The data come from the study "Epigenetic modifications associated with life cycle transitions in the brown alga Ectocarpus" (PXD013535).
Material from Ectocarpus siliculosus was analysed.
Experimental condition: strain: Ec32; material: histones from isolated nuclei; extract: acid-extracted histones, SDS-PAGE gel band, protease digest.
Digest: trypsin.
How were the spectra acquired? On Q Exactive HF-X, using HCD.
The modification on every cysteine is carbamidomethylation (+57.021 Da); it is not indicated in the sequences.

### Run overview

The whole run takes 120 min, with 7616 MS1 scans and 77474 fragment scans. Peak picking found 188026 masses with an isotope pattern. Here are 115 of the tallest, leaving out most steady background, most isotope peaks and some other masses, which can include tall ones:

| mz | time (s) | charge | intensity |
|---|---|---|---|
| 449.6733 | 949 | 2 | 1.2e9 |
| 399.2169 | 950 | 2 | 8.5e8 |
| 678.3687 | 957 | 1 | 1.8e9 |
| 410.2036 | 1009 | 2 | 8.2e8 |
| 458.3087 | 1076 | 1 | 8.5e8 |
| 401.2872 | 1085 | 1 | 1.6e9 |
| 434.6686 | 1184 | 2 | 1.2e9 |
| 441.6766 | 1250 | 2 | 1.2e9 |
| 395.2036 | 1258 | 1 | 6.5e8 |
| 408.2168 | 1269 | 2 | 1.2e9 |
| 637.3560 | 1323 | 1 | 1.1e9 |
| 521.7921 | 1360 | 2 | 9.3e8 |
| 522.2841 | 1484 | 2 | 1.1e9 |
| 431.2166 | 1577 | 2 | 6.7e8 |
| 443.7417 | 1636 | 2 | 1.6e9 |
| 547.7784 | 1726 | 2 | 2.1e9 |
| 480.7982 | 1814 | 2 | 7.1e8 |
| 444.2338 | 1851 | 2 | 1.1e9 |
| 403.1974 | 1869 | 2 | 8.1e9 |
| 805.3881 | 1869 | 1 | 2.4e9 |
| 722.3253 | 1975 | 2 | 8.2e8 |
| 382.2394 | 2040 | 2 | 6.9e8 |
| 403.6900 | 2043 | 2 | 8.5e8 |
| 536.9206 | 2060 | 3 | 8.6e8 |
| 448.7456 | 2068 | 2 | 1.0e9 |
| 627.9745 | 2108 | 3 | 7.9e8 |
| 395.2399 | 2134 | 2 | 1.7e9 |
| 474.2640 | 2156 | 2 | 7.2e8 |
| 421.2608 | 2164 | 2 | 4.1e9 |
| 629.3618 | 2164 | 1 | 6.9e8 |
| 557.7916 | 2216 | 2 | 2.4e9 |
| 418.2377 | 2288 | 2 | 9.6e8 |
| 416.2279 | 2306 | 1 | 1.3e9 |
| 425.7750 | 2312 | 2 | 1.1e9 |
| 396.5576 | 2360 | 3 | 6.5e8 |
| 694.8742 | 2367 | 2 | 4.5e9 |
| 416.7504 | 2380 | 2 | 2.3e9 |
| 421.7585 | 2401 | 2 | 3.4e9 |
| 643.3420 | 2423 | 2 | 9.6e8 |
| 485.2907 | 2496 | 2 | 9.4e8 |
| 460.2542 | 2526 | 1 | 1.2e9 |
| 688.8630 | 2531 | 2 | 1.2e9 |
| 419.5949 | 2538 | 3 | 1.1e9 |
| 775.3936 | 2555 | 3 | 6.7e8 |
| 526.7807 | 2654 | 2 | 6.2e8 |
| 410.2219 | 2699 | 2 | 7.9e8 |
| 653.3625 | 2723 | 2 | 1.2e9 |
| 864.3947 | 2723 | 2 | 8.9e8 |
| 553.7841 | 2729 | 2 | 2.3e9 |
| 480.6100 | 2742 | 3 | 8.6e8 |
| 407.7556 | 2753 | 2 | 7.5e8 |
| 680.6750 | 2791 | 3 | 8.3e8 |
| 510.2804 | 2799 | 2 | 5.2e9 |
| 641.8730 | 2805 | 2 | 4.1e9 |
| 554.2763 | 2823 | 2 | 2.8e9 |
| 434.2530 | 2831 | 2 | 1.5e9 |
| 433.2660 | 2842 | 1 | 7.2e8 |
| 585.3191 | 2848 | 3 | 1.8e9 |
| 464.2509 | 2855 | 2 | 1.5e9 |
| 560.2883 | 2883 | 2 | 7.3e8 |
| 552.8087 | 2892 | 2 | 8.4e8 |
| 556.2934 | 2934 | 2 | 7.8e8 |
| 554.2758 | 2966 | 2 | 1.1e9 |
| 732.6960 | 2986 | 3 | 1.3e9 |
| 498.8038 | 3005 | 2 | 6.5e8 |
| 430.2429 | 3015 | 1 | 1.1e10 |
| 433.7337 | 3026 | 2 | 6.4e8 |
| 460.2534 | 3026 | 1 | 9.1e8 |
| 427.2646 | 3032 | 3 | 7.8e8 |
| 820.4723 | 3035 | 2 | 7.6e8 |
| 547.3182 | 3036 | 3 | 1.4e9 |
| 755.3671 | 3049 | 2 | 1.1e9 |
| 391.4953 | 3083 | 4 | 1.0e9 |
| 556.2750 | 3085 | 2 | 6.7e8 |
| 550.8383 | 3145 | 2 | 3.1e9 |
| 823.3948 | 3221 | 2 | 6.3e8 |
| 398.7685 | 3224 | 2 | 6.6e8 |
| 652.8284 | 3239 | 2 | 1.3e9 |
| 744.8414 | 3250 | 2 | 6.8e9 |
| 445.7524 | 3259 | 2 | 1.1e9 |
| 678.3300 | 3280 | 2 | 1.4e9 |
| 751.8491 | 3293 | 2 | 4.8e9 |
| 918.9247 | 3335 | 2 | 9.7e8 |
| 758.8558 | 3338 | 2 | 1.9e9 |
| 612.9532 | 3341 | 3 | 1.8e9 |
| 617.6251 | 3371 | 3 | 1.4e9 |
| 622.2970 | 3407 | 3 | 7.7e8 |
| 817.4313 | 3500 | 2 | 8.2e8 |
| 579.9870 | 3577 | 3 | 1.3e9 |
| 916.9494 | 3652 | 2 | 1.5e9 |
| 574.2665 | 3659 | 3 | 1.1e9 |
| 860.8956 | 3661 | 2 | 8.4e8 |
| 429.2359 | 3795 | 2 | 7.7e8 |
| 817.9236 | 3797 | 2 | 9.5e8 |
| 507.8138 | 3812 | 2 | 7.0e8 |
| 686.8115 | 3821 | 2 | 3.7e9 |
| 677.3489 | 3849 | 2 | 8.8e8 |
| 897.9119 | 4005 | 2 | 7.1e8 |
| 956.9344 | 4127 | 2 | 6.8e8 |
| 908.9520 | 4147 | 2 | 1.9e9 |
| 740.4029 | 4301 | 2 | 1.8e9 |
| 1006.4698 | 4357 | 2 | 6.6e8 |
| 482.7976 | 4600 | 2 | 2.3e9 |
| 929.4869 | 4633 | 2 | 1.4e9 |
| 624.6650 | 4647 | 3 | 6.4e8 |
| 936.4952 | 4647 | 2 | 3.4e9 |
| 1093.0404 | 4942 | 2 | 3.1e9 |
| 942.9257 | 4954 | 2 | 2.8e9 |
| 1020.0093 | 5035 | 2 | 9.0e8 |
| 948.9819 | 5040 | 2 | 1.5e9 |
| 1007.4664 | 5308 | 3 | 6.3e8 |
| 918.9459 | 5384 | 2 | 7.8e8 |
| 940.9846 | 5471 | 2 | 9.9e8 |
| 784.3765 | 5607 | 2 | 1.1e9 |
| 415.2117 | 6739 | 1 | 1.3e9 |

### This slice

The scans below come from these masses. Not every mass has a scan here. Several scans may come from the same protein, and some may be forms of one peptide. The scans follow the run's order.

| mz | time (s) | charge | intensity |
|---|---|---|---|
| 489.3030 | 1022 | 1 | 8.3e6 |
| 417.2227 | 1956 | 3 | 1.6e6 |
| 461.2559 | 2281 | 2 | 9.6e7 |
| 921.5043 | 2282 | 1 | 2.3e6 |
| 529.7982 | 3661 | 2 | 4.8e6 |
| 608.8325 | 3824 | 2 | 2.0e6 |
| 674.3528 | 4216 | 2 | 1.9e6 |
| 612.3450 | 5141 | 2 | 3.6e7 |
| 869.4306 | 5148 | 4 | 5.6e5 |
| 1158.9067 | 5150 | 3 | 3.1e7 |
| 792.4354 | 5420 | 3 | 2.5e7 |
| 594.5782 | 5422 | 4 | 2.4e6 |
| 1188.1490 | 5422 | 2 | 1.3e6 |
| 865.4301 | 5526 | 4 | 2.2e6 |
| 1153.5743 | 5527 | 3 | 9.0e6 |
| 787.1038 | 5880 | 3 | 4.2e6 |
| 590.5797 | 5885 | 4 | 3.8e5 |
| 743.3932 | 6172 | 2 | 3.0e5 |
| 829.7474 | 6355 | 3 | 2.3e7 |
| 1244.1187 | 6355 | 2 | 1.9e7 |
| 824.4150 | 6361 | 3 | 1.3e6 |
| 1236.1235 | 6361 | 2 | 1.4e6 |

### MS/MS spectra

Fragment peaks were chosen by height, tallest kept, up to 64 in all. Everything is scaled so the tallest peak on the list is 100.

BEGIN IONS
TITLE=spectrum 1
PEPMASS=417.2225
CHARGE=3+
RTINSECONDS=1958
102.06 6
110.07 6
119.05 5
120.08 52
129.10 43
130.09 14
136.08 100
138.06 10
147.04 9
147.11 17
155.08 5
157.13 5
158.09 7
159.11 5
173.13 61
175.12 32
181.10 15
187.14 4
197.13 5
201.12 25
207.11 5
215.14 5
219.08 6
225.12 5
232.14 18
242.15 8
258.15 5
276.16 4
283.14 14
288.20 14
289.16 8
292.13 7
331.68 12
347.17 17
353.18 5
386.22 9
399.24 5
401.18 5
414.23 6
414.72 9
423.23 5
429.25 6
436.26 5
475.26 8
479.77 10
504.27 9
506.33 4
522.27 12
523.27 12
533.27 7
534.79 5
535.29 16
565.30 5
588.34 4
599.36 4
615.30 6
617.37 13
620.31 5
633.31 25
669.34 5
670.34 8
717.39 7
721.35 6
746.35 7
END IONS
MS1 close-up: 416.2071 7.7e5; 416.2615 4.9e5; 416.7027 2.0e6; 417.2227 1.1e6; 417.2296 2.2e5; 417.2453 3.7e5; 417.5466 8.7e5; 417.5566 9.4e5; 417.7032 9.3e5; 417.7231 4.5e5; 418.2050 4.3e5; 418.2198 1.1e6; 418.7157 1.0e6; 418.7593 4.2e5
Putative peptide: YQLQEIKN[Deamidated]GR
Probability correct: 0.99
Marked peaks:
102.06,imm. E
136.08,imm. Y
158.09,y(1)-NH3
175.12,y(1)
232.14,y(2)
292.13,b(2)
347.17,y(3)
414.23,y(7)-H2O²⁺
414.72,y(7)-NH3²⁺
423.23,y(7)²⁺
475.26,y(4)
479.77,y(8)²⁺
533.27,b(4)
534.79,y(9)-H2O²⁺
535.29,y(9)-NH3²⁺
588.34,y(5)
717.39,y(6)

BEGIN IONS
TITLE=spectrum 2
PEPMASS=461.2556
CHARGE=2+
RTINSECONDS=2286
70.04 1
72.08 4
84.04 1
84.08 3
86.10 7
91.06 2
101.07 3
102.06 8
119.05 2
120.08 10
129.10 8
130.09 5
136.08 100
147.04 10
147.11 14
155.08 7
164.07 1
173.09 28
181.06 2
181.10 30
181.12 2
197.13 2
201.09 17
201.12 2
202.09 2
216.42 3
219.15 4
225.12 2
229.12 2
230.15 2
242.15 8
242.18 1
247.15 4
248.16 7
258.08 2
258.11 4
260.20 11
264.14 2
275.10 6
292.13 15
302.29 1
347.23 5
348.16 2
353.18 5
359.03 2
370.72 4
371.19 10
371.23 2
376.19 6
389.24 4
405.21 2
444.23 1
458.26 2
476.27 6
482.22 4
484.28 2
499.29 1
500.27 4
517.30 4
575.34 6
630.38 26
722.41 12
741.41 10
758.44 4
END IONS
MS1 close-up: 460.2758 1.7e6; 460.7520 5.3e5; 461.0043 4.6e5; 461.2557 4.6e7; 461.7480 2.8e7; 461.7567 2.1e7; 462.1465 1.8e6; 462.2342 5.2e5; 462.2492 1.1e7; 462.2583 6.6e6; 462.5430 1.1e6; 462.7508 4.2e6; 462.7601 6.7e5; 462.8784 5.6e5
Compared with scan 1, the neutral mass is about 328.15 Da lighter. Shared peaks include scan 1's b(2). Shifted by that mass: scan 1's y(4) to 147.11 (y(1) here), y(5) to 260.20 (y(2) here), y(6) to 389.24 (y(3) here).
Putative peptide: YQLQEIK
Probability correct: 0.99
Marked peaks:
84.04,imm. E-H2O
84.08,imm. K-NH3
86.10,imm. L/I
101.07,imm. Q
102.06,imm. E
129.10,y(1)-H2O
130.09,y(1)-NH3
136.08,imm. Y
147.11,y(1)
242.15,int(QL)
258.11,int(QE)
260.20,y(2)
264.14,a(2)
275.10,b(2)-NH3
292.13,b(2)
370.72,y(6)-H2O²⁺
371.23,y(3)-H2O
389.24,y(3)
405.21,b(3)
484.28,int(LQEI)
499.29,y(4)-H2O
500.27,y(4)-NH3
517.30,y(4)
630.38,y(5)
741.41,y(6)-NH3
758.44,y(6)

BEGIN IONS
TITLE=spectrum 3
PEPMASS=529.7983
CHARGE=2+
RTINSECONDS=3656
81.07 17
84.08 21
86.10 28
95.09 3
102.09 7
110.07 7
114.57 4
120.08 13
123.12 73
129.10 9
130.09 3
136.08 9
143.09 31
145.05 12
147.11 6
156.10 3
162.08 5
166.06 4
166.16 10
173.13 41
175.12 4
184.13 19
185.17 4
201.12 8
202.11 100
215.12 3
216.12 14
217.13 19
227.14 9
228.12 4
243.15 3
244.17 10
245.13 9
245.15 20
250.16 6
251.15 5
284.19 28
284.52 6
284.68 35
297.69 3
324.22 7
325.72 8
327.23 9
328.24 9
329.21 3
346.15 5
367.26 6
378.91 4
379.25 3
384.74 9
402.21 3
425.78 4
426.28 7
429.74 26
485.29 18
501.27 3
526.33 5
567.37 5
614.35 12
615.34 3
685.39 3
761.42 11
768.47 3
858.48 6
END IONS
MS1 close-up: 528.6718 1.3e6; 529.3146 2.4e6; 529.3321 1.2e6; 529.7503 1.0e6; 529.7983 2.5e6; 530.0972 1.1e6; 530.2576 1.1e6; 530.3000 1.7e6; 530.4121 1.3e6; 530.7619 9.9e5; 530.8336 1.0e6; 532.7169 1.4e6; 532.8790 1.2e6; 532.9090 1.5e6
Putative peptide: SIPFLEQPK
Probability correct: 0.90
Marked peaks:
84.08,imm. K-NH3
86.10,imm. L/I
120.08,imm. F
129.10,y(1)-H2O
130.09,y(1)-NH3
147.11,y(1)
173.13,a(2)
201.12,b(2)
227.14,y(2)-NH3
244.17,y(2)
429.74,y(7)²⁺
501.27,y(4)
614.35,y(5)
761.42,y(6)
858.48,y(7)

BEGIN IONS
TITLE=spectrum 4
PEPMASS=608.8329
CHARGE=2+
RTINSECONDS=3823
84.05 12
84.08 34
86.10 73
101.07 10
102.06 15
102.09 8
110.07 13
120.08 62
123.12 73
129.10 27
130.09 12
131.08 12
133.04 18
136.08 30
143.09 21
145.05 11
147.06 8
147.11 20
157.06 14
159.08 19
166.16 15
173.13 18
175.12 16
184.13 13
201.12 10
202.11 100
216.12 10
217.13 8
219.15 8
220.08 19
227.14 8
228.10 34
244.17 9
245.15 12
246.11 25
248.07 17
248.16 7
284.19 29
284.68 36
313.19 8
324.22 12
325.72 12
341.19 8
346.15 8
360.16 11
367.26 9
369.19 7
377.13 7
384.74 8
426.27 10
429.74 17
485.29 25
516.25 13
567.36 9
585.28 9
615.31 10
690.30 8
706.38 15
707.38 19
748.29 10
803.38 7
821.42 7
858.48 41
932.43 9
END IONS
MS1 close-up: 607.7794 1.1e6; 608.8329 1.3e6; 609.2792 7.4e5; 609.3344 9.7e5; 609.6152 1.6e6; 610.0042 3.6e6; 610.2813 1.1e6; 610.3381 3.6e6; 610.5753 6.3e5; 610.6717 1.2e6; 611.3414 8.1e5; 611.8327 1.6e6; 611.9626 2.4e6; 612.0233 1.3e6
Relative to scan 3, this peptide measures about 158.07 Da heavier. The peaks in common include that scan's y(1), y(2), y(7) and y(7)²⁺.
Putative peptide: SASIPFLEQPK
Probability correct: 0.99
Marked peaks:
84.05,imm. E-H2O
84.08,imm. K-NH3
86.10,imm. L/I
101.07,imm. Q
102.06,imm. E
120.08,imm. F
129.10,y(1)-H2O
130.09,y(1)-NH3
131.08,a(2)
147.11,y(1)
159.08,b(2)
227.14,y(2)-NH3
228.10,b(3)-H2O
244.17,y(2)
246.11,b(3)
341.19,b(4)-H2O
429.74,y(7)²⁺
615.31,int(PFLEQ)
858.48,y(7)

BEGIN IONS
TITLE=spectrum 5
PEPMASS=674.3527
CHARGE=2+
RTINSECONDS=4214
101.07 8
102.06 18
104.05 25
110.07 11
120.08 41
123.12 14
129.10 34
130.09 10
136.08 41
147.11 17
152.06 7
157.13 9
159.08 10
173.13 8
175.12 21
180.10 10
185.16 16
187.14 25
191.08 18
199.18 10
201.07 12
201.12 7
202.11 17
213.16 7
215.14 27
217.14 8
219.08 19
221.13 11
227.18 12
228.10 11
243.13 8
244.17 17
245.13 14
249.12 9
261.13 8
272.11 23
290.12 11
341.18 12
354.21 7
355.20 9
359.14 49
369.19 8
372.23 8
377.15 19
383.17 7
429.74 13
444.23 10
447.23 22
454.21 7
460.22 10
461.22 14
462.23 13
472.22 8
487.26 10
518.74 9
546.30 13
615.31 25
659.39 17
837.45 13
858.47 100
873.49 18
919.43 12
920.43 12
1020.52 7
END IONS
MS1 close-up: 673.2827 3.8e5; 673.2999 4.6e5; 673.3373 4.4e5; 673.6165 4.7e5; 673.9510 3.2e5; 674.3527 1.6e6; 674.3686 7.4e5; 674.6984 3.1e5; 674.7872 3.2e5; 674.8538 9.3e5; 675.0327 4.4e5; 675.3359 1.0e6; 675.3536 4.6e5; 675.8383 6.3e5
Compared with scan 4, the neutral mass is about 131.04 Da heavier. Recurring here: scan 4's y(1), y(2), y(7) and y(7)²⁺. Moved by the same mass: that scan's b(2) to 290.12 (b(3) here), b(3) to 377.15 (b(4) here).
Putative peptide: MSASIPFLEQPK
Probability correct: 0.99
Marked peaks:
101.07,imm. Q
102.06,imm. E
104.05,imm. M
120.08,imm. F
129.10,y(1)-H2O
130.09,y(1)-NH3
147.11,y(1)
191.08,a(2)
201.07,b(2)-H2O
219.08,b(2)
244.17,y(2)
272.11,b(3)-H2O
290.12,b(3)
354.21,y(3)-H2O
355.20,y(3)-NH3
359.14,b(4)-H2O
372.23,y(3)
377.15,b(4)
429.74,y(7)²⁺
472.22,b(5)-H2O
487.26,int(PFLE)
615.31,int(PFLEQ)
858.47,y(7)

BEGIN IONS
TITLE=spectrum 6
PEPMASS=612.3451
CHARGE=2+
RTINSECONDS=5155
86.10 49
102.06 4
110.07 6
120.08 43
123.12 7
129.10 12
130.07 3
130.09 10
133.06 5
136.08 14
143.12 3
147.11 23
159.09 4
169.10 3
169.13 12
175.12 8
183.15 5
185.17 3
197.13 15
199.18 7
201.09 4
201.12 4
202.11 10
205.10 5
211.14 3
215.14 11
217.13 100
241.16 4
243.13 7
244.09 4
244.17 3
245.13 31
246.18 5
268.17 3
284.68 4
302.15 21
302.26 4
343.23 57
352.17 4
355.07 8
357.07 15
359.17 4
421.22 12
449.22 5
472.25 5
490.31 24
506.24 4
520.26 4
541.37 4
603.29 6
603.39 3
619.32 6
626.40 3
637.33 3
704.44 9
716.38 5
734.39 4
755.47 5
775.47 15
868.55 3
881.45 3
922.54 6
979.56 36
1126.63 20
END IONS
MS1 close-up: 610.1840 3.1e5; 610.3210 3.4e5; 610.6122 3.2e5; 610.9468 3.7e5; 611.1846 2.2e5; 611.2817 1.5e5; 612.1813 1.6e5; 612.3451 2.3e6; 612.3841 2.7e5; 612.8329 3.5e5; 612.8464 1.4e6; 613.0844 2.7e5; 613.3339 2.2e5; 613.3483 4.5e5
Putative peptide: PFGFATIFPVK
Probability correct: 0.99
Marked peaks:
86.10,imm. L/I
120.08,imm. F
129.10,y(1)-H2O
130.09,y(1)-NH3
147.11,y(1)
169.13,int(PV-CO)
197.13,int(PV)
205.10,int(FG)
215.14,int(TI)
217.13,a(2)
245.13,b(2)
246.18,y(2)
302.15,b(3)
343.23,y(3)
352.17,int(FGF)
421.22,a(4)
449.22,b(4)
490.31,y(4)
520.26,b(5)
603.29,b(6)-H2O
603.39,y(5)
704.44,y(6)
716.38,b(7)-H2O
734.39,b(7)
775.47,y(7)
881.45,b(8)
922.54,y(8)
979.56,y(9)
1126.63,y(10)

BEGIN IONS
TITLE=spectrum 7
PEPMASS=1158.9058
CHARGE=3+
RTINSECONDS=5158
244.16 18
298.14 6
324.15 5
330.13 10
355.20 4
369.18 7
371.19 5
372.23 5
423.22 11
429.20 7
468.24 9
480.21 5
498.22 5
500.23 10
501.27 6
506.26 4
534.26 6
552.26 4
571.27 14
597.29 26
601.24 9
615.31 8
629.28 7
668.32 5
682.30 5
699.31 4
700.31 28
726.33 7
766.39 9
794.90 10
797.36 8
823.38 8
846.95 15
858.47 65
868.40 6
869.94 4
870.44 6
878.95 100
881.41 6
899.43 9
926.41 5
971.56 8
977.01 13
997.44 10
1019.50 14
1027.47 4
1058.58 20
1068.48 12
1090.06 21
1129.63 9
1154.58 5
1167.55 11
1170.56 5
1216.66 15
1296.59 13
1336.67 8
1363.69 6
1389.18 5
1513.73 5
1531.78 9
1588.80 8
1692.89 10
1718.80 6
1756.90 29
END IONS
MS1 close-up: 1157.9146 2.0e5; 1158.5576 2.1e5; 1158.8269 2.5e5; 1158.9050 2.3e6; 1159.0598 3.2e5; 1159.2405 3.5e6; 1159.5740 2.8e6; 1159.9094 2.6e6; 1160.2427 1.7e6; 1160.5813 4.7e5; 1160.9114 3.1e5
Against scan 5, this peptide measures about 2127.00 Da heavier. The peaks in common include that scan's y(2), y(3) and y(7).
Putative peptide: AEEVAAEPEAAVEPEPVPAGPAM[Oxidation]SASIPFLEQPK
Probability correct: 0.99
Marked peaks:
244.16,y(2)
298.14,int(AEP)
324.15,int(PEP)
330.13,b(3)
355.20,y(3)-NH3
369.18,int(AAEP)
371.19,int(LEQ)
372.23,y(3)
423.22,int(PEPV)
429.20,b(4)
468.24,int(LEQP)
500.23,b(5)
501.27,y(4)
571.27,b(6)
597.29,int(PEAAVE)
615.31,int(PFLEQ)
682.30,b(7)-H2O
700.31,b(7)
766.39,y(14)²⁺
794.90,y(15)²⁺
797.36,b(8)
846.95,y(17)-CH4SO²⁺
858.47,y(7)
869.94,y(17)-H2O²⁺
870.44,y(17)-NH3²⁺
878.95,y(17)²⁺
926.41,b(9)
971.56,y(8)
977.01,y(19)²⁺
997.44,b(10)
1058.58,y(9)
1068.48,b(11)
1090.06,y(21)²⁺
1129.63,y(10)
1154.58,y(22)²⁺
1167.55,b(12)
1216.66,y(11)
1296.59,b(13)
1363.69,y(12)
1531.78,y(14)
1588.80,y(15)
1692.89,y(17)-CH4SO
1718.80,b(17)
1756.90,y(17)

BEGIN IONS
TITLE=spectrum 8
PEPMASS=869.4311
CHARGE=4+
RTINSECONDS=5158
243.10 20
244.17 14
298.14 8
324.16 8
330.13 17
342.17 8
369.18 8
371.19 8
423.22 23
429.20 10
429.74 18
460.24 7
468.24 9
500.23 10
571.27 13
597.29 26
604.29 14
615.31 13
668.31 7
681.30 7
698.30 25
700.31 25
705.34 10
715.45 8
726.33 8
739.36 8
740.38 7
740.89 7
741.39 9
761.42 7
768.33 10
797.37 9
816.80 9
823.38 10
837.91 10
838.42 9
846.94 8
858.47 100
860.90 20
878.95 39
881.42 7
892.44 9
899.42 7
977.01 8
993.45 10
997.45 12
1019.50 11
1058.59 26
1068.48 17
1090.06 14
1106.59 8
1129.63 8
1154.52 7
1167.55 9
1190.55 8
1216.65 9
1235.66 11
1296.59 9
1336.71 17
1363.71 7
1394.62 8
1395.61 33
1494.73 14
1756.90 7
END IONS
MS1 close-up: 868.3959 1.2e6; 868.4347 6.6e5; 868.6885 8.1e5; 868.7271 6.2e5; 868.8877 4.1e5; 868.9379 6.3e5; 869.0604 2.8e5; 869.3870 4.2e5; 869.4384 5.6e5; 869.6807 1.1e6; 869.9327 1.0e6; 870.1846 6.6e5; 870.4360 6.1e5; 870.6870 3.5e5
Same neutral mass as scan 7, in a different charge state and at about the same time. Recurring here: scan 7's y(9), y(10), y(11), y(12), y(17), y(17)²⁺, y(19)²⁺ and y(21)²⁺.
Putative peptide: AEEVAAEPEAAVEPEPVPAGPAM[Oxidation]SASIPFLEQPK
Probability correct: 0.95
Marked peaks:
244.17,y(2)
298.14,int(AEP)
324.16,int(PEP)
330.13,b(3)
369.18,int(AAEP)
371.19,int(LEQ)
423.22,int(PEPV)
429.20,b(4)
429.74,y(7)²⁺
468.24,int(LEQP)
500.23,b(5)
571.27,b(6)
597.29,int(PEAAVE)
615.31,int(PFLEQ)
700.31,b(7)
761.42,y(6)
797.37,b(8)
858.47,y(7)
878.95,y(17)²⁺
977.01,y(19)²⁺
997.45,b(10)
1058.59,y(9)
1068.48,b(11)
1090.06,y(21)²⁺
1129.63,y(10)
1167.55,b(12)
1216.65,y(11)
1296.59,b(13)
1363.71,y(12)
1756.90,y(17)

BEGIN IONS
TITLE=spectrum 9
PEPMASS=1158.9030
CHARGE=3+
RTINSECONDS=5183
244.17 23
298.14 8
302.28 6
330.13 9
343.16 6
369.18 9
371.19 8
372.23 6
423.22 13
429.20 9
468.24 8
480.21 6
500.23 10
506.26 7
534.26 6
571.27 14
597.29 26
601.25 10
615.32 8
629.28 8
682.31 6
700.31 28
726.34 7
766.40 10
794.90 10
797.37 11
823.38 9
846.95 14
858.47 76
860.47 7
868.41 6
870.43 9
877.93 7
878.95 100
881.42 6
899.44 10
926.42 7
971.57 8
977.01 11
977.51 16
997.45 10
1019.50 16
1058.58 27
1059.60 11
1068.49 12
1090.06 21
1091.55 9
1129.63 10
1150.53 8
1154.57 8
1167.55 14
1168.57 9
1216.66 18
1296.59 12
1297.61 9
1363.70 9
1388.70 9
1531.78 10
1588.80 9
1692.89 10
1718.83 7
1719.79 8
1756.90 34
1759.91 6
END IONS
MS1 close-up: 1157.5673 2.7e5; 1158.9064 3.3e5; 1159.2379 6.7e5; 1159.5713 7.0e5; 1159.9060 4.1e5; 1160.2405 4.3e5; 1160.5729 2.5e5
The same neutral mass as scan 8, at another charge and at about the same time. Shared peaks include that scan's y(9), y(10), y(11), y(12), y(17), y(17)²⁺, y(19)²⁺ and y(21)²⁺.
Putative peptide: AEEVAAEPEAAVEPEPVPAGPAM[Oxidation]SASIPFLEQPK
Probability correct: 0.98
Marked peaks:
244.17,y(2)
298.14,int(AEP)
330.13,b(3)
369.18,int(AAEP)
371.19,int(LEQ)
372.23,y(3)
423.22,int(PEPV)
429.20,b(4)
468.24,int(LEQP)
500.23,b(5)
571.27,b(6)
597.29,int(PEAAVE)
615.32,int(PFLEQ)
682.31,b(7)-H2O
700.31,b(7)
766.40,y(14)²⁺
794.90,y(15)²⁺
797.37,b(8)
846.95,y(17)-CH4SO²⁺
858.47,y(7)
870.43,y(17)-NH3²⁺
878.95,y(17)²⁺
926.42,b(9)
971.57,y(8)
977.01,y(19)²⁺
977.51,y(19)²⁺ M+1
997.45,b(10)
1058.58,y(9)
1068.49,b(11)
1090.06,y(21)²⁺
1129.63,y(10)
1154.57,y(22)²⁺
1167.55,b(12)
1216.66,y(11)
1296.59,b(13)
1363.70,y(12)
1531.78,y(14)
1588.80,y(15)
1692.89,y(17)-CH4SO
1718.83,b(17)
1756.90,y(17)

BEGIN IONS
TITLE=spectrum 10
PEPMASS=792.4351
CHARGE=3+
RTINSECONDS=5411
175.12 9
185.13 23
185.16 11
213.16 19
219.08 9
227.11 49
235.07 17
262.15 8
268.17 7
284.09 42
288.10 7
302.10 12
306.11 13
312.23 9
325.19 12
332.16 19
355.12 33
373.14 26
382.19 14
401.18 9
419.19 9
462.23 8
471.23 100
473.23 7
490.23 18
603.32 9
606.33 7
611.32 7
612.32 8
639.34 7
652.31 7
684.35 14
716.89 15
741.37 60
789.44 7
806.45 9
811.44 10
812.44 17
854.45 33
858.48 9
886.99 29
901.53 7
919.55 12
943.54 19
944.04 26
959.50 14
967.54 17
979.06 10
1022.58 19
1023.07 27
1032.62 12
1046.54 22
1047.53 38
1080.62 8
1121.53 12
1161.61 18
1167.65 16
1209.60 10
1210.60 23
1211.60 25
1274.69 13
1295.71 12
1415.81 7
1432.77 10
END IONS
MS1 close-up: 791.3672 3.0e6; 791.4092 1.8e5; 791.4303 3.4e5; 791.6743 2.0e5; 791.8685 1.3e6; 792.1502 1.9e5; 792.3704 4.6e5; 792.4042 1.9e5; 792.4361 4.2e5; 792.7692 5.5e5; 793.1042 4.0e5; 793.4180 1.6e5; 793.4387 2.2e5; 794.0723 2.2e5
Putative peptide: LAM[Oxidation]SAIGGLIHQSLLLGGGVPFHA
Probability correct: 0.99
Marked peaks:
185.13,b(2)
219.08,int(AM[Oxidation])
227.11,y(2)
235.07,int(M[Oxidation]S)
268.17,b(3)-CH4SO
288.10,int(AM[Oxidation]S-H2O)
306.11,int(AM[Oxidation]S)
332.16,b(3)
382.19,int(PFH)
401.18,b(4)-H2O
419.19,b(4)
462.23,a(5)
471.23,y(4)
490.23,b(5)
603.32,b(6)
639.34,b(13)-H2O²⁺
684.35,y(7)
716.89,y(14)²⁺
741.37,y(8)
812.44,b(9)-H2O
854.45,y(9)
858.48,y(17)²⁺
886.99,y(18)²⁺
943.54,b(10)
944.04,b(20)-H2O²⁺
967.54,y(10)
979.06,y(20)²⁺
1022.58,y(21)²⁺
1023.07,y(21)²⁺ M+1
1080.62,y(11)
1167.65,y(12)
1295.71,y(13)
1432.77,y(14)

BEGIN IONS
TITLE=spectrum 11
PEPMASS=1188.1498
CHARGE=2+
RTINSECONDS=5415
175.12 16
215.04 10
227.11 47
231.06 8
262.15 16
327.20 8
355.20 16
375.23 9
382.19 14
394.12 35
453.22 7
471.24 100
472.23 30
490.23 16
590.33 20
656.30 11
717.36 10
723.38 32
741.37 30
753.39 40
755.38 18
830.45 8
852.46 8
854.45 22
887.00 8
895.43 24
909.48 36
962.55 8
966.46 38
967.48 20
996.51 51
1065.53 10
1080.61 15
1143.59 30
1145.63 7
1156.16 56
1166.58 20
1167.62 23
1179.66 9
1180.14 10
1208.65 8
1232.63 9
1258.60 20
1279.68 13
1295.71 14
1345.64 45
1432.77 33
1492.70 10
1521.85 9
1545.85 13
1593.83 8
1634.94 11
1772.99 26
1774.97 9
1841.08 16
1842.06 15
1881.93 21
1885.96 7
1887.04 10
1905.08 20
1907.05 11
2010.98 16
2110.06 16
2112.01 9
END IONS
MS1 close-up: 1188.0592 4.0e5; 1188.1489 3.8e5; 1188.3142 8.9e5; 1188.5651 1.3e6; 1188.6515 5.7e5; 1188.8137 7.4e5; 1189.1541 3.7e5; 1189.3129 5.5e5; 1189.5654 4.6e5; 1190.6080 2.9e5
The same neutral mass as scan 10, in a different charge state and at about the same time. Shared peaks include scan 10's b(5), y(2), y(4), y(8), y(9), y(13), y(14) and y(18)²⁺.
Putative peptide: LAM[Oxidation]SAIGGLIHQSLLLGGGVPFHA
Probability correct: 0.90
Marked peaks:
227.11,y(2)
355.20,b(4)-CH4SO
382.19,int(PFH)
471.24,y(4)
490.23,b(5)
717.36,b(8)
741.37,y(8)
830.45,b(9)
854.45,y(9)
887.00,y(18)²⁺
1208.65,b(12)
1295.71,y(13)
1432.77,y(14)
1521.85,b(15)
1545.85,y(15)
1634.94,b(16)
1772.99,y(18)
1887.04,b(20)-H2O
1905.08,b(20)

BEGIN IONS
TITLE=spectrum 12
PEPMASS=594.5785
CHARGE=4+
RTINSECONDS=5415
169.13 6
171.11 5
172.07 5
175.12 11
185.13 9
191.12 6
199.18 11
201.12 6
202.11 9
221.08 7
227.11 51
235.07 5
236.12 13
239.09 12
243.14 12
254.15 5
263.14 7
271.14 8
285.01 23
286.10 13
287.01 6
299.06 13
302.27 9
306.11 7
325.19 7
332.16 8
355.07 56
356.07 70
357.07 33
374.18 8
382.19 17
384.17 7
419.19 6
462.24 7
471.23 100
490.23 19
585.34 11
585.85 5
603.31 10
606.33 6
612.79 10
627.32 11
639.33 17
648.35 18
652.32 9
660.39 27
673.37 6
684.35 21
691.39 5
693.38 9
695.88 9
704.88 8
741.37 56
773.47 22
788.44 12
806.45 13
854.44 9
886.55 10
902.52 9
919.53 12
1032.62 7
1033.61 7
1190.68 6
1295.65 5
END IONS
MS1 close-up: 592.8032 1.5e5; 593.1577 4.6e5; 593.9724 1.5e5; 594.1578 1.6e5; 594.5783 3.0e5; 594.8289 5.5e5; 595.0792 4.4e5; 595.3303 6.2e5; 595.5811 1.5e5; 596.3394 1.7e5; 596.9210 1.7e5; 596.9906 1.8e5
The same neutral mass as scan 11, in a different charge state and at about the same time. Shared peaks include scan 11's b(5), y(2), y(4), y(8) and y(9).
Putative peptide: LAM[Oxidation]SAIGGLIHQSLLLGGGVPFHA
Probability correct: 0.99
Marked peaks:
172.07,int(GGG)
185.13,b(2)
227.11,y(2)
236.12,y(4)²⁺
254.15,int(GVP)
271.14,int(GGGV)
306.11,int(AM[Oxidation]S)
332.16,b(3)
374.18,y(3)
382.19,int(PFH)
419.19,b(4)
462.24,a(5)
471.23,y(4)
490.23,b(5)
603.31,b(6)
627.32,y(6)
639.33,b(13)-H2O²⁺
648.35,b(13)²⁺
684.35,y(7)
695.88,b(14)-H2O²⁺
704.88,b(14)²⁺
741.37,y(8)
854.44,y(9)
1295.65,b(13)

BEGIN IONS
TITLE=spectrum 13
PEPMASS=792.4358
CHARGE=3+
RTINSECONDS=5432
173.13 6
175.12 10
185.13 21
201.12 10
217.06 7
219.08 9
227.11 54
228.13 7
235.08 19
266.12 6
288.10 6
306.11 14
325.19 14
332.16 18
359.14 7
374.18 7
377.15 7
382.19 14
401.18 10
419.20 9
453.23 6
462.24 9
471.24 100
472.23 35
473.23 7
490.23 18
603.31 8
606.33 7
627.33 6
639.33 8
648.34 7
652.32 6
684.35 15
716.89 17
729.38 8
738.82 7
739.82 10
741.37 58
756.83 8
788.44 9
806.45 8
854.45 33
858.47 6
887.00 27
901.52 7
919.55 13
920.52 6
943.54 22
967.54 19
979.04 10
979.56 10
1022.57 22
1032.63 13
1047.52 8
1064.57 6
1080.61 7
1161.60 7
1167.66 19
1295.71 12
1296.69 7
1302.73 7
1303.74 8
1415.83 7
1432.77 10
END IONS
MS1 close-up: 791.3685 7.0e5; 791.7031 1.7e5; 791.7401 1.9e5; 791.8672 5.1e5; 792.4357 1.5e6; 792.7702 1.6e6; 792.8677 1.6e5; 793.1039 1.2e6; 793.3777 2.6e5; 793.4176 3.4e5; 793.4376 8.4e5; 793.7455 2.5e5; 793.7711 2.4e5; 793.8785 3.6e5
Same neutral mass as scan 11, in a different charge state and at about the same time. Shared peaks include that scan's b(5), y(2), y(4), y(8), y(9), y(13), y(14) and y(18)²⁺.
Putative peptide: LAM[Oxidation]SAIGGLIHQSLLLGGGVPFHA
Probability correct: 0.99
Marked peaks:
173.13,int(SL-CO)
185.13,b(2)
201.12,int(SL)
217.06,int(M[Oxidation]S-H2O)
219.08,int(AM[Oxidation])
227.11,y(2)
228.13,int(IGG)
235.08,int(M[Oxidation]S)
266.12,int(HQ)
288.10,int(AM[Oxidation]S-H2O)
306.11,int(AM[Oxidation]S)
332.16,b(3)
374.18,y(3)
377.15,int(AM[Oxidation]SA)
382.19,int(PFH)
401.18,b(4)-H2O
419.20,b(4)
453.23,y(4)-H2O
462.24,a(5)
471.24,y(4)
490.23,b(5)
603.31,b(6)
627.33,y(6)
639.33,b(13)-H2O²⁺
648.34,b(13)²⁺
684.35,y(7)
716.89,y(14)²⁺
741.37,y(8)
854.45,y(9)
858.47,y(17)²⁺
887.00,y(18)²⁺
943.54,b(10)
967.54,y(10)
979.04,y(20)²⁺
1022.57,y(21)²⁺
1080.61,y(11)
1167.66,y(12)
1295.71,y(13)
1432.77,y(14)

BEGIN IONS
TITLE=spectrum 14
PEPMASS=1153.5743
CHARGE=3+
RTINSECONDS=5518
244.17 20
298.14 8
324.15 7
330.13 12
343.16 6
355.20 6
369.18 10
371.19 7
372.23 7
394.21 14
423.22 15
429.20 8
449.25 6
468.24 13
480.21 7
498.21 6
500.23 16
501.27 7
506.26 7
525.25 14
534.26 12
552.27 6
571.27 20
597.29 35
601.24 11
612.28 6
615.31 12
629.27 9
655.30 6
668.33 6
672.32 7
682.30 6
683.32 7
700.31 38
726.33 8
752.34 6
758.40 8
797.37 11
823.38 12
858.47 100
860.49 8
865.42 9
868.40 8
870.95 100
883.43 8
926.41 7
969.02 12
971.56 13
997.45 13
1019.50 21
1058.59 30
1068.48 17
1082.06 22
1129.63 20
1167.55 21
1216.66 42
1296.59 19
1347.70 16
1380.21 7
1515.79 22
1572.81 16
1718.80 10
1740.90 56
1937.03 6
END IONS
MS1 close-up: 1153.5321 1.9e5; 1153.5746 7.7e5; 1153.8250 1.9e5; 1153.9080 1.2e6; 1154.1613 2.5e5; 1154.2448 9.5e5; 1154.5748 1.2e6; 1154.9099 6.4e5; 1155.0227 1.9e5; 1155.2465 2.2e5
Against scan 9, this peptide measures about 15.99 Da lighter. Recurring here: scan 9's b(17), y(2), y(3), y(7), y(8), y(9), y(10) and y(11). Shifted by that mass, divided by the ion's charge: that scan's y(12) to 1347.70, y(14) to 1515.79, y(14)²⁺ to 758.40, y(15) to 1572.81, y(17) to 1740.90.
Putative peptide: AEEVAAEPEAAVEPEPVPAGPAMSASIPFLEQPK
Probability correct: 0.99
Marked peaks:
244.17,y(2)
298.14,int(AEP)
324.15,int(PEP)
330.13,b(3)
355.20,y(3)-NH3
369.18,int(AAEP)
371.19,int(LEQ)
372.23,y(3)
394.21,int(PAGPA)
423.22,int(PEPV)
429.20,b(4)
468.24,int(LEQP)
500.23,b(5)
501.27,y(4)
525.25,int(PAGPAM)
571.27,b(6)
597.29,int(PEAAVE)
615.31,int(PFLEQ)
672.32,a(7)
682.30,b(7)-H2O
700.31,b(7)
758.40,y(14)²⁺
797.37,b(8)
858.47,y(7)
870.95,y(17)²⁺
926.41,b(9)
969.02,y(19)²⁺
971.56,y(8)
997.45,b(10)
1058.59,y(9)
1068.48,b(11)
1082.06,y(21)²⁺
1129.63,y(10)
1167.55,b(12)
1216.66,y(11)
1296.59,b(13)
1347.70,y(12)
1380.21,y(27)²⁺
1515.79,y(14)
1572.81,y(15)
1718.80,b(17)
1740.90,y(17)
1937.03,y(19)

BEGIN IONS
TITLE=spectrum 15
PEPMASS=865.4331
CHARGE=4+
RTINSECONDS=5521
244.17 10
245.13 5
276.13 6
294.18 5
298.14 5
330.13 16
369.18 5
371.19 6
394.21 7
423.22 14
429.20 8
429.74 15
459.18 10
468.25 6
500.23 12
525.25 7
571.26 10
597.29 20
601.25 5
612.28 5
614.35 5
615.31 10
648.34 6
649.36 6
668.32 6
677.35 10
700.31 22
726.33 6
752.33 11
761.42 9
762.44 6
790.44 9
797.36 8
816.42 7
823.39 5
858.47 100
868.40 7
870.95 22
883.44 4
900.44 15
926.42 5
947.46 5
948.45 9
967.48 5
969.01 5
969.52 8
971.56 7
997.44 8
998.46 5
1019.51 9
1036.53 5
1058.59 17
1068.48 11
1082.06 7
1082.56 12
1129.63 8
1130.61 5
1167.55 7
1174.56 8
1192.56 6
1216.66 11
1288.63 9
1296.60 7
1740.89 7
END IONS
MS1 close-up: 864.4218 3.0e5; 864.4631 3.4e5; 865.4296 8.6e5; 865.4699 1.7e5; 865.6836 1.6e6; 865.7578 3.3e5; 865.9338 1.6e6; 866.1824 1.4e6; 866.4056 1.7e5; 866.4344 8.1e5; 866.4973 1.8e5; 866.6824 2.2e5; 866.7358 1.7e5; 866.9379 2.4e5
Same neutral mass as scan 14, in a different charge state and at about the same time. Recurring here: that scan's y(8), y(9), y(10), y(11), y(17), y(17)²⁺, y(19)²⁺ and y(21)²⁺.
Putative peptide: AEEVAAEPEAAVEPEPVPAGPAMSASIPFLEQPK
Probability correct: 0.99
Marked peaks:
244.17,y(2)
245.13,int(PF)
294.18,int(PVP)
298.14,int(AEP)
330.13,b(3)
369.18,int(AAEP)
371.19,int(LEQ)
394.21,int(PAGPA)
423.22,int(PEPV)
429.20,b(4)
429.74,y(7)²⁺
468.25,int(LEQP)
500.23,b(5)
525.25,int(PAGPAM)
571.26,b(6)
597.29,int(PEAAVE)
614.35,y(5)
615.31,int(PFLEQ)
700.31,b(7)
761.42,y(6)
797.36,b(8)
858.47,y(7)
870.95,y(17)²⁺
926.42,b(9)
969.01,y(19)²⁺
969.52,y(19)²⁺ M+1
971.56,y(8)
997.44,b(10)
1058.59,y(9)
1068.48,b(11)
1082.06,y(21)²⁺
1082.56,y(21)²⁺ M+1
1129.63,y(10)
1167.55,b(12)
1216.66,y(11)
1296.60,b(13)
1740.89,y(17)

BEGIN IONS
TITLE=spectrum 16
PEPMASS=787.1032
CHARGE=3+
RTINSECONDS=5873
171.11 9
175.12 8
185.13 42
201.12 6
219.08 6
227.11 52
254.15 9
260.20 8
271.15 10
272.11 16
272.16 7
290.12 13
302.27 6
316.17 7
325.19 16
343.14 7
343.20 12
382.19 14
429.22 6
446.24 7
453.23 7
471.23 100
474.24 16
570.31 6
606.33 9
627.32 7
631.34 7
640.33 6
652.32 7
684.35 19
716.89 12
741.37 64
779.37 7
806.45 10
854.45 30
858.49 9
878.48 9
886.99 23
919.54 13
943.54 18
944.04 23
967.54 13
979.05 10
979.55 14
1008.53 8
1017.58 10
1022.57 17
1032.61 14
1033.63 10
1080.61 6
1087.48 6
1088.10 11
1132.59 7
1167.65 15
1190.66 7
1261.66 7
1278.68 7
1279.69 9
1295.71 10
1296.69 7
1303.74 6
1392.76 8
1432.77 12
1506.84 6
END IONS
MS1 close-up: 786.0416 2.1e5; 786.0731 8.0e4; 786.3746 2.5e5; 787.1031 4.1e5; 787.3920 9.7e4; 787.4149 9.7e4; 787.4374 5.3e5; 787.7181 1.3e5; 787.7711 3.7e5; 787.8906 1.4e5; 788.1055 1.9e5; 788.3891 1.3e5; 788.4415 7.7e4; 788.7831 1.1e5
Against scan 10, this peptide measures about 16.00 Da lighter. Recurring here: scan 10's y(12), y(13), y(14), y(14)²⁺, y(17)²⁺, y(18)²⁺, y(20)²⁺ and y(21)²⁺. Moved by the same mass: that scan's b(3) to 316.17, b(5) to 474.24.
Putative peptide: LAMSAIGGLIHQSLLLGGGVPFHA
Probability correct: 0.99
Marked peaks:
171.11,int(IG)
185.13,b(2)
201.12,int(SL)
219.08,int(MS)
227.11,y(2)
254.15,int(GVP)
272.11,int(AMS-H2O)
272.16,int(SAI)
290.12,int(AMS)
316.17,b(3)
382.19,int(PFH)
446.24,a(5)
453.23,y(4)-H2O
471.23,y(4)
474.24,b(5)
570.31,y(5)
627.32,y(6)
631.34,b(13)-H2O²⁺
684.35,y(7)
716.89,y(14)²⁺
741.37,y(8)
854.45,y(9)
858.49,y(17)²⁺
878.48,y(18)-NH3²⁺
886.99,y(18)²⁺
943.54,y(19)²⁺
944.04,y(19)²⁺ M+1
967.54,y(10)
979.05,y(20)²⁺
979.55,y(20)²⁺ M+1
1022.57,y(21)²⁺
1080.61,y(11)
1088.10,y(22)²⁺
1167.65,y(12)
1261.66,b(13)-H2O
1278.68,y(13)-NH3
1279.69,b(13)
1295.71,y(13)
1392.76,b(14)
1432.77,y(14)

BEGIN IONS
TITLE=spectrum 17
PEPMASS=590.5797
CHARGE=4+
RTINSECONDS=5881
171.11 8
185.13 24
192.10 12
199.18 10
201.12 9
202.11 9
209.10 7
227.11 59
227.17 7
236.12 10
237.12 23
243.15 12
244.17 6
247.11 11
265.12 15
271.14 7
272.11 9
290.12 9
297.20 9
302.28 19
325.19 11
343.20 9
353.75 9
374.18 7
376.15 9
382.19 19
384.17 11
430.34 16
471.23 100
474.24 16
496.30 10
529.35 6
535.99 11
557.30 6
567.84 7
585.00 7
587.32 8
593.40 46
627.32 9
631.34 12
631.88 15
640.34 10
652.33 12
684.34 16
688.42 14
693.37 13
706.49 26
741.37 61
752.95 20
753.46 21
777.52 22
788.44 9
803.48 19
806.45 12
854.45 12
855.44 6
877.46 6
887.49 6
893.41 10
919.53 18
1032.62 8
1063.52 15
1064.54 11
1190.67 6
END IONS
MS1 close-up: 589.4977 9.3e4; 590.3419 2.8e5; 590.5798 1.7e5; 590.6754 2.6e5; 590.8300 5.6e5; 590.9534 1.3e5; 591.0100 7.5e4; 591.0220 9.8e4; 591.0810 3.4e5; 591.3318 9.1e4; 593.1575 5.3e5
Same neutral mass as scan 16, at another charge and at about the same time. Recurring here: that scan's b(2), b(5), y(2), y(4), y(6), y(7), y(8) and y(9).
Putative peptide: LAMSAIGGLIHQSLLLGGGVPFHA
Probability correct: 0.90
Marked peaks:
185.13,b(2)
209.10,y(2)-H2O
227.11,y(2)
236.12,y(4)²⁺
272.11,int(AMS-H2O)
290.12,int(AMS)
374.18,y(3)
382.19,int(PFH)
471.23,y(4)
474.24,b(5)
587.32,b(6)
627.32,y(6)
631.34,b(13)-H2O²⁺
640.34,b(13)²⁺
684.34,y(7)
741.37,y(8)
854.45,y(9)

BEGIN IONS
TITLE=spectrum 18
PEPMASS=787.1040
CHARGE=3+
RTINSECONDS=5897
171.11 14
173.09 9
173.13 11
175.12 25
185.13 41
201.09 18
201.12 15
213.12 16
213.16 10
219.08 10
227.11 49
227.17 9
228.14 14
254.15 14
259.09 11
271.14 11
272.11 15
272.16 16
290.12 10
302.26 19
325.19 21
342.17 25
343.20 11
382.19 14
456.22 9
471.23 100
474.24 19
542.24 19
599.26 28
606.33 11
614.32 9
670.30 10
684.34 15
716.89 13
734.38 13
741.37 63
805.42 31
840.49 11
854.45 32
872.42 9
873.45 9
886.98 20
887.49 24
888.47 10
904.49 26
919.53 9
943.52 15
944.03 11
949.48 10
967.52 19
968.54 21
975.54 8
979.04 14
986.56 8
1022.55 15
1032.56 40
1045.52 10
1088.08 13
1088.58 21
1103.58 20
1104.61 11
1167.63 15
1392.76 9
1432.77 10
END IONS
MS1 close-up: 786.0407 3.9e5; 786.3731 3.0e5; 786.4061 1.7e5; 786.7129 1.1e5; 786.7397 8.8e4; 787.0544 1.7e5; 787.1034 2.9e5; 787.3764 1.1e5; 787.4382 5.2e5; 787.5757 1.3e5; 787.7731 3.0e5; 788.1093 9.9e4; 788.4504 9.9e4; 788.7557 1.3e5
The same neutral mass as scan 17, in a different charge state and at about the same time. Recurring here: scan 17's b(2), b(5), y(2), y(4), y(7), y(8) and y(9).
Putative peptide: LAMSAIGGLIHQSLLLGGGVPFHA
Probability correct: 0.99
Marked peaks:
185.13,b(2)
227.11,y(2)
228.14,int(IGG)
254.15,int(GVP)
272.11,int(AMS-H2O)
272.16,int(SAI)
290.12,int(AMS)
456.22,b(5)-H2O
471.23,y(4)
474.24,b(5)
684.34,y(7)
716.89,y(14)²⁺
741.37,y(8)
854.45,y(9)
886.98,y(18)²⁺
943.52,y(19)²⁺
967.52,y(10)
979.04,y(20)²⁺
1088.08,y(22)²⁺
1088.58,y(22)²⁺ M+1
1167.63,y(12)
1392.76,b(14)
1432.77,y(14)

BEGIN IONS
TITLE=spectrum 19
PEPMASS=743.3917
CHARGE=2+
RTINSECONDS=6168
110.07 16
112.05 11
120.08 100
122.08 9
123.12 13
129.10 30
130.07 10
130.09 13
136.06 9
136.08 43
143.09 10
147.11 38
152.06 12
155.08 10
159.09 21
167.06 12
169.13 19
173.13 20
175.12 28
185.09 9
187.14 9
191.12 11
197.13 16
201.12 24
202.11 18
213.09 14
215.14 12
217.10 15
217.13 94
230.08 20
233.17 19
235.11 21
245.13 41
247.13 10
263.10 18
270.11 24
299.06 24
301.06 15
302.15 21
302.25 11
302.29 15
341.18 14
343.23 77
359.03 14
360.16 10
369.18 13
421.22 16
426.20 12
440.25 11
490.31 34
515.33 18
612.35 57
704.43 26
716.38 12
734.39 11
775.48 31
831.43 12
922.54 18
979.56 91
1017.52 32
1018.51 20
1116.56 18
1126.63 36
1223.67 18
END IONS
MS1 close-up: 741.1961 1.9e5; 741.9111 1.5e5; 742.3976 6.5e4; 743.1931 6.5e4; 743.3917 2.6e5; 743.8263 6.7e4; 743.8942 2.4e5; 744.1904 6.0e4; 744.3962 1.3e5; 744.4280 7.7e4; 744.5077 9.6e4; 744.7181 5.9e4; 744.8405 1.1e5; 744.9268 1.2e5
Relative to scan 6, this peptide measures about 262.09 Da heavier. The peaks in common include scan 6's y(1), y(3), y(4), y(6), y(7), y(8), y(9) and y(10).
Putative peptide: FDPFGFATIFPVK
Probability correct: 0.99
Marked peaks:
120.08,imm. F
129.10,y(1)-H2O
130.09,y(1)-NH3
147.11,y(1)
169.13,int(PV-CO)
185.09,int(DP-CO)
187.14,int(TI-CO)
197.13,int(PV)
213.09,int(DP)
215.14,int(TI)
217.13,int(PF-CO)
235.11,a(2)
245.13,int(PF)
263.10,b(2)
302.15,int(PFG)
343.23,y(3)
360.16,b(3)
490.31,y(4)
612.35,y(11)²⁺
704.43,y(6)
734.39,prec-H2O²⁺
775.48,y(7)
922.54,y(8)
979.56,y(9)
1126.63,y(10)
1223.67,y(11)

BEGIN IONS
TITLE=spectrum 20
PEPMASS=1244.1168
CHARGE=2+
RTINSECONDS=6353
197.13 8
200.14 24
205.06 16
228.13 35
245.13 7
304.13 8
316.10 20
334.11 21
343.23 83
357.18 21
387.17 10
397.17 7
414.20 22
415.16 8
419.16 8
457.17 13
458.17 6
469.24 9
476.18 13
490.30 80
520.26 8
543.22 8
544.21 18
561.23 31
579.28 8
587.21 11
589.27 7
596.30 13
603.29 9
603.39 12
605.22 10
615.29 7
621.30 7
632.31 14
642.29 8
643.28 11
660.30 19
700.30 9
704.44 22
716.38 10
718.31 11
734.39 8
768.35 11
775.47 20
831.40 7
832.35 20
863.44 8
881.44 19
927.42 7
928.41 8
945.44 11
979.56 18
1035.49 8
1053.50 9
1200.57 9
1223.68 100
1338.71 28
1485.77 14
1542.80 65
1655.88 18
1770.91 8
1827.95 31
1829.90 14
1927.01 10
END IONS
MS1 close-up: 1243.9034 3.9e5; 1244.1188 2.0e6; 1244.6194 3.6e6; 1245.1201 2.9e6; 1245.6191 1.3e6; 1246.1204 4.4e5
Compared with scan 19, this peptide measures about 1001.45 Da heavier. The peaks in common include scan 19's y(3), y(4), y(6), y(7), y(9) and y(11).
Putative peptide: NLEGM[Oxidation]VGDIGFDPFGFATIFPVK
Probability correct: 0.99
Marked peaks:
197.13,int(PV)
200.14,a(2)
205.06,int(GM[Oxidation])
228.13,b(2)
245.13,int(PF)
304.13,int(GM[Oxidation]V)
316.10,int(EGM[Oxidation]-H2O)
334.11,int(EGM[Oxidation])
343.23,y(3)
357.18,b(3)
397.17,b(4)-NH3
414.20,b(4)
419.16,int(M[Oxidation]VGD)
490.30,y(4)
520.26,int(PFGFA)
543.22,b(5)-H2O
544.21,b(5)-NH3
561.23,b(5)
596.30,b(6)-CH4SO
603.39,y(5)
621.30,int(PFGFAT)
632.31,a(6)
642.29,b(6)-H2O
643.28,b(6)-NH3
660.30,b(6)
700.30,b(7)-NH3
704.44,y(6)
734.39,y(13)-H2O²⁺
775.47,y(7)
832.35,b(8)
927.42,b(9)-H2O
928.41,b(9)-NH3
945.44,b(9)
979.56,y(9)
1223.68,y(11)
1338.71,y(12)
1485.77,y(13)
1542.80,y(14)
1655.88,y(15)
1770.91,y(16)
1827.95,y(17)
1927.01,y(18)

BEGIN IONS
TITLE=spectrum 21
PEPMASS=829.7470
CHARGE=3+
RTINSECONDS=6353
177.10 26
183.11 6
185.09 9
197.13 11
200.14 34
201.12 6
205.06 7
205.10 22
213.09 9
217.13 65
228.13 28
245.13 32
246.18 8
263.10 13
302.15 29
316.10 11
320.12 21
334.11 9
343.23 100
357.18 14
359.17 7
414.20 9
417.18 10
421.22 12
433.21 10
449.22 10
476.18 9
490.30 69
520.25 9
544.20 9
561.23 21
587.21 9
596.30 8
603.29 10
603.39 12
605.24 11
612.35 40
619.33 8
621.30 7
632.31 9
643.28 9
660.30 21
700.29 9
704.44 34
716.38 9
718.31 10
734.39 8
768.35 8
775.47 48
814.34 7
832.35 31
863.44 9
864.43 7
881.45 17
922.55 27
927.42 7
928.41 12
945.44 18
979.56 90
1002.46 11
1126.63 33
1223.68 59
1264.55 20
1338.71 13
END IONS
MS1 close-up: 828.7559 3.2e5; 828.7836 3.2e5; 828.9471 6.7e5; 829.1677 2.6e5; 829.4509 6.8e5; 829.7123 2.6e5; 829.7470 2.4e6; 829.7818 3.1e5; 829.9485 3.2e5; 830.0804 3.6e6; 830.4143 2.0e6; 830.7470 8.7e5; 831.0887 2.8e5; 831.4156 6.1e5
Same neutral mass as scan 20, at another charge and at about the same time. Shared peaks include that scan's y(3), y(4), y(5), y(6), y(7), y(9), y(11) and y(12).
Putative peptide: NLEGM[Oxidation]VGDIGFDPFGFATIFPVK
Probability correct: 0.99
Marked peaks:
177.10,int(GF-CO)
185.09,int(DP-CO)
197.13,int(PV)
200.14,a(2)
205.06,int(GM[Oxidation])
205.10,int(GF)
213.09,int(DP)
217.13,int(PF-CO)
228.13,b(2)
245.13,int(PF)
246.18,y(2)
263.10,int(FD)
302.15,int(PFG)
316.10,int(EGM[Oxidation]-H2O)
320.12,int(GFD)
334.11,int(EGM[Oxidation])
343.23,y(3)
357.18,b(3)
414.20,b(4)
417.18,int(GFDP)
433.21,int(DIGF)
449.22,int(PFGF)
490.30,y(4)
520.25,int(PFGFA)
544.20,b(5)-NH3
561.23,b(5)
596.30,b(6)-CH4SO
603.39,y(5)
612.35,y(11)²⁺
632.31,a(6)
643.28,b(6)-NH3
660.30,b(6)
700.29,b(7)-NH3
704.44,y(6)
734.39,y(13)-H2O²⁺
775.47,y(7)
814.34,b(8)-H2O
832.35,b(8)
922.55,y(8)
927.42,b(9)-H2O
928.41,b(9)-NH3
945.44,b(9)
979.56,y(9)
1002.46,b(10)
1126.63,y(10)
1223.68,y(11)
1264.55,b(12)
1338.71,y(12)

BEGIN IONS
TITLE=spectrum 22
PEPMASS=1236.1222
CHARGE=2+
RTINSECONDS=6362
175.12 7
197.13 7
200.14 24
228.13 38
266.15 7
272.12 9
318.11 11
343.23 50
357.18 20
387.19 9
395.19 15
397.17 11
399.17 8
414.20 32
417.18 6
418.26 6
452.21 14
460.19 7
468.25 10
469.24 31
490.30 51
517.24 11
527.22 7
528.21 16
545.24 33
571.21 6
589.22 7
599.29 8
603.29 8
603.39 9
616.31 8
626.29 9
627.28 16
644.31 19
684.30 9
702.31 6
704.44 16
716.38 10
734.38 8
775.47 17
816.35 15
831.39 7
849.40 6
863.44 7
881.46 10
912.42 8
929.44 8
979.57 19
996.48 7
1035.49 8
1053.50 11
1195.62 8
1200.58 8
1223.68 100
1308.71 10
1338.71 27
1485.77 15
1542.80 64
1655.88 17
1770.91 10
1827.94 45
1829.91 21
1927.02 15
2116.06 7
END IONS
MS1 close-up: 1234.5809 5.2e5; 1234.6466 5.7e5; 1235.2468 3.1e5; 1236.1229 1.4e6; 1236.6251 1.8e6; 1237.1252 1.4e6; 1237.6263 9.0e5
Compared with scan 20, the neutral mass is about 15.99 Da lighter. The peaks in common include scan 20's y(11), y(12), y(13), y(14), y(15), y(16), y(17) and y(18). Shifted by that mass: that scan's b(5) to 545.24, b(6) to 644.31, b(8) to 816.35, b(9) to 929.44.
Putative peptide: NLEGMVGDIGFDPFGFATIFPVK
Probability correct: 0.99
Marked peaks:
197.13,int(PV)
200.14,a(2)
228.13,b(2)
272.12,int(VGD)
318.11,int(EGM)
343.23,y(3)
357.18,b(3)
397.17,b(4)-NH3
414.20,b(4)
417.18,int(EGMV)
490.30,y(4)
517.24,a(5)
527.22,b(5)-H2O
528.21,b(5)-NH3
545.24,b(5)
603.39,y(5)
616.31,a(6)
626.29,b(6)-H2O
627.28,b(6)-NH3
644.31,b(6)
684.30,b(7)-NH3
704.44,y(6)
734.38,y(13)-H2O²⁺
775.47,y(7)
816.35,b(8)
912.42,b(9)-NH3
929.44,b(9)
979.57,y(9)
1223.68,y(11)
1338.71,y(12)
1485.77,y(13)
1542.80,y(14)
1655.88,y(15)
1770.91,y(16)
1827.94,y(17)
1927.02,y(18)

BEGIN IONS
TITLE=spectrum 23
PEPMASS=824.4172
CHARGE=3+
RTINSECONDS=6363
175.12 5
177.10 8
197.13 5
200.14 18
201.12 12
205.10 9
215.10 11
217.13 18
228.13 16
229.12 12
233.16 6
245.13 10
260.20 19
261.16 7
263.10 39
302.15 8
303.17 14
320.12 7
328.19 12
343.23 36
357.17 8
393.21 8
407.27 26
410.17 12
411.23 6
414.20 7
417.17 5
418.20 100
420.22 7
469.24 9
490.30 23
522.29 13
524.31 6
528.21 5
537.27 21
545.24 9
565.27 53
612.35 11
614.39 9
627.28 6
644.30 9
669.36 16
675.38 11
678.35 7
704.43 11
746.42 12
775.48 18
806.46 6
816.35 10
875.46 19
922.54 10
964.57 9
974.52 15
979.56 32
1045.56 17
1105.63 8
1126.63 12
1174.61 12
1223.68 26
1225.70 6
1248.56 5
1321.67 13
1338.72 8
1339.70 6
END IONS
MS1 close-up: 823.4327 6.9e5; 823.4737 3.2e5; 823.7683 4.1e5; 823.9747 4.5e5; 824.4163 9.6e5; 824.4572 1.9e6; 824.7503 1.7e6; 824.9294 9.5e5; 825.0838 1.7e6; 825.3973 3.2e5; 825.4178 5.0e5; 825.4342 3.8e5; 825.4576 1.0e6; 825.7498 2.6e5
The same neutral mass as scan 22, at another charge and at about the same time. The peaks in common include that scan's b(8), y(3), y(4), y(6), y(7), y(9), y(11) and y(12).
Putative peptide: NLEGMVGDIGFDPFGFATIFPVK
Probability correct: 0.99
Marked peaks:
200.14,a(2)
228.13,b(2)
302.15,int(PFG)
320.12,int(GFD)
343.23,y(3)
357.17,b(3)
414.20,b(4)
417.17,int(GFDP)
490.30,y(4)
528.21,b(5)-NH3
545.24,b(5)
612.35,y(11)²⁺
627.28,b(6)-NH3
644.30,b(6)
704.43,y(6)
775.48,y(7)
816.35,b(8)
922.54,y(8)
979.56,y(9)
1126.63,y(10)
1223.68,y(11)
1248.56,b(12)
1321.67,y(12)-NH3
1338.72,y(12)

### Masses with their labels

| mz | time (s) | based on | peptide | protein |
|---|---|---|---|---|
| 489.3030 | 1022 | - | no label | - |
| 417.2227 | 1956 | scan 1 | YQLQEIKN[Deamidated]GR | LHCP4 |
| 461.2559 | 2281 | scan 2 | YQLQEIK | LHCP4 |
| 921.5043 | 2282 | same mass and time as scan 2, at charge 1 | YQLQEIK | LHCP4 |
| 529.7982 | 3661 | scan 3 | SIPFLEQPK | LHCP4 |
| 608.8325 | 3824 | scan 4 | SASIPFLEQPK | LHCP4 |
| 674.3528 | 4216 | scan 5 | MSASIPFLEQPK | LHCP4 |
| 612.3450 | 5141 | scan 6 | PFGFATIFPVK | LHCP4 |
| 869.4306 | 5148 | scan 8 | AEEVAAEPEAAVEPEPVPAGPAM[Oxidation]SASIPFLEQPK | LHCP4 |
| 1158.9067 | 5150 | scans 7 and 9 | AEEVAAEPEAAVEPEPVPAGPAM[Oxidation]SASIPFLEQPK | LHCP4 |
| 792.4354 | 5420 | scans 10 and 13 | LAM[Oxidation]SAIGGLIHQSLLLGGGVPFHA | LHCP4 |
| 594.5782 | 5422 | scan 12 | LAM[Oxidation]SAIGGLIHQSLLLGGGVPFHA | LHCP4 |
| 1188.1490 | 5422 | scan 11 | LAM[Oxidation]SAIGGLIHQSLLLGGGVPFHA | LHCP4 |
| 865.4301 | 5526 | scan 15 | AEEVAAEPEAAVEPEPVPAGPAMSASIPFLEQPK | LHCP4 |
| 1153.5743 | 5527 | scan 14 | AEEVAAEPEAAVEPEPVPAGPAMSASIPFLEQPK | LHCP4 |
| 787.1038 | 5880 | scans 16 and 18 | LAMSAIGGLIHQSLLLGGGVPFHA | LHCP4 |
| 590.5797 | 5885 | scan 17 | LAMSAIGGLIHQSLLLGGGVPFHA | LHCP4 |
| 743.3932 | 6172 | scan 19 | FDPFGFATIFPVK | LHCP4 |
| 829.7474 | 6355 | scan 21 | NLEGM[Oxidation]VGDIGFDPFGFATIFPVK | LHCP4 |
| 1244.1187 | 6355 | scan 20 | NLEGM[Oxidation]VGDIGFDPFGFATIFPVK | LHCP4 |
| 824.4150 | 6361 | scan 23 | NLEGMVGDIGFDPFGFATIFPVK | LHCP4 |
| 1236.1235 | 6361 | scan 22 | NLEGMVGDIGFDPFGFATIFPVK | LHCP4 |

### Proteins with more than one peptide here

- Scans 1, 2, 3, 4, 5, 6, 7, 8, 9, 10, 11, 12, 13, 14, 15, 16, 17, 18, 19, 20, 21, 22 and 23: 10 peptides of Light harvesting complex protein (LHCP4, D8LCR7). These scans cover residues 43-99 and 201-234 of its 234 residues.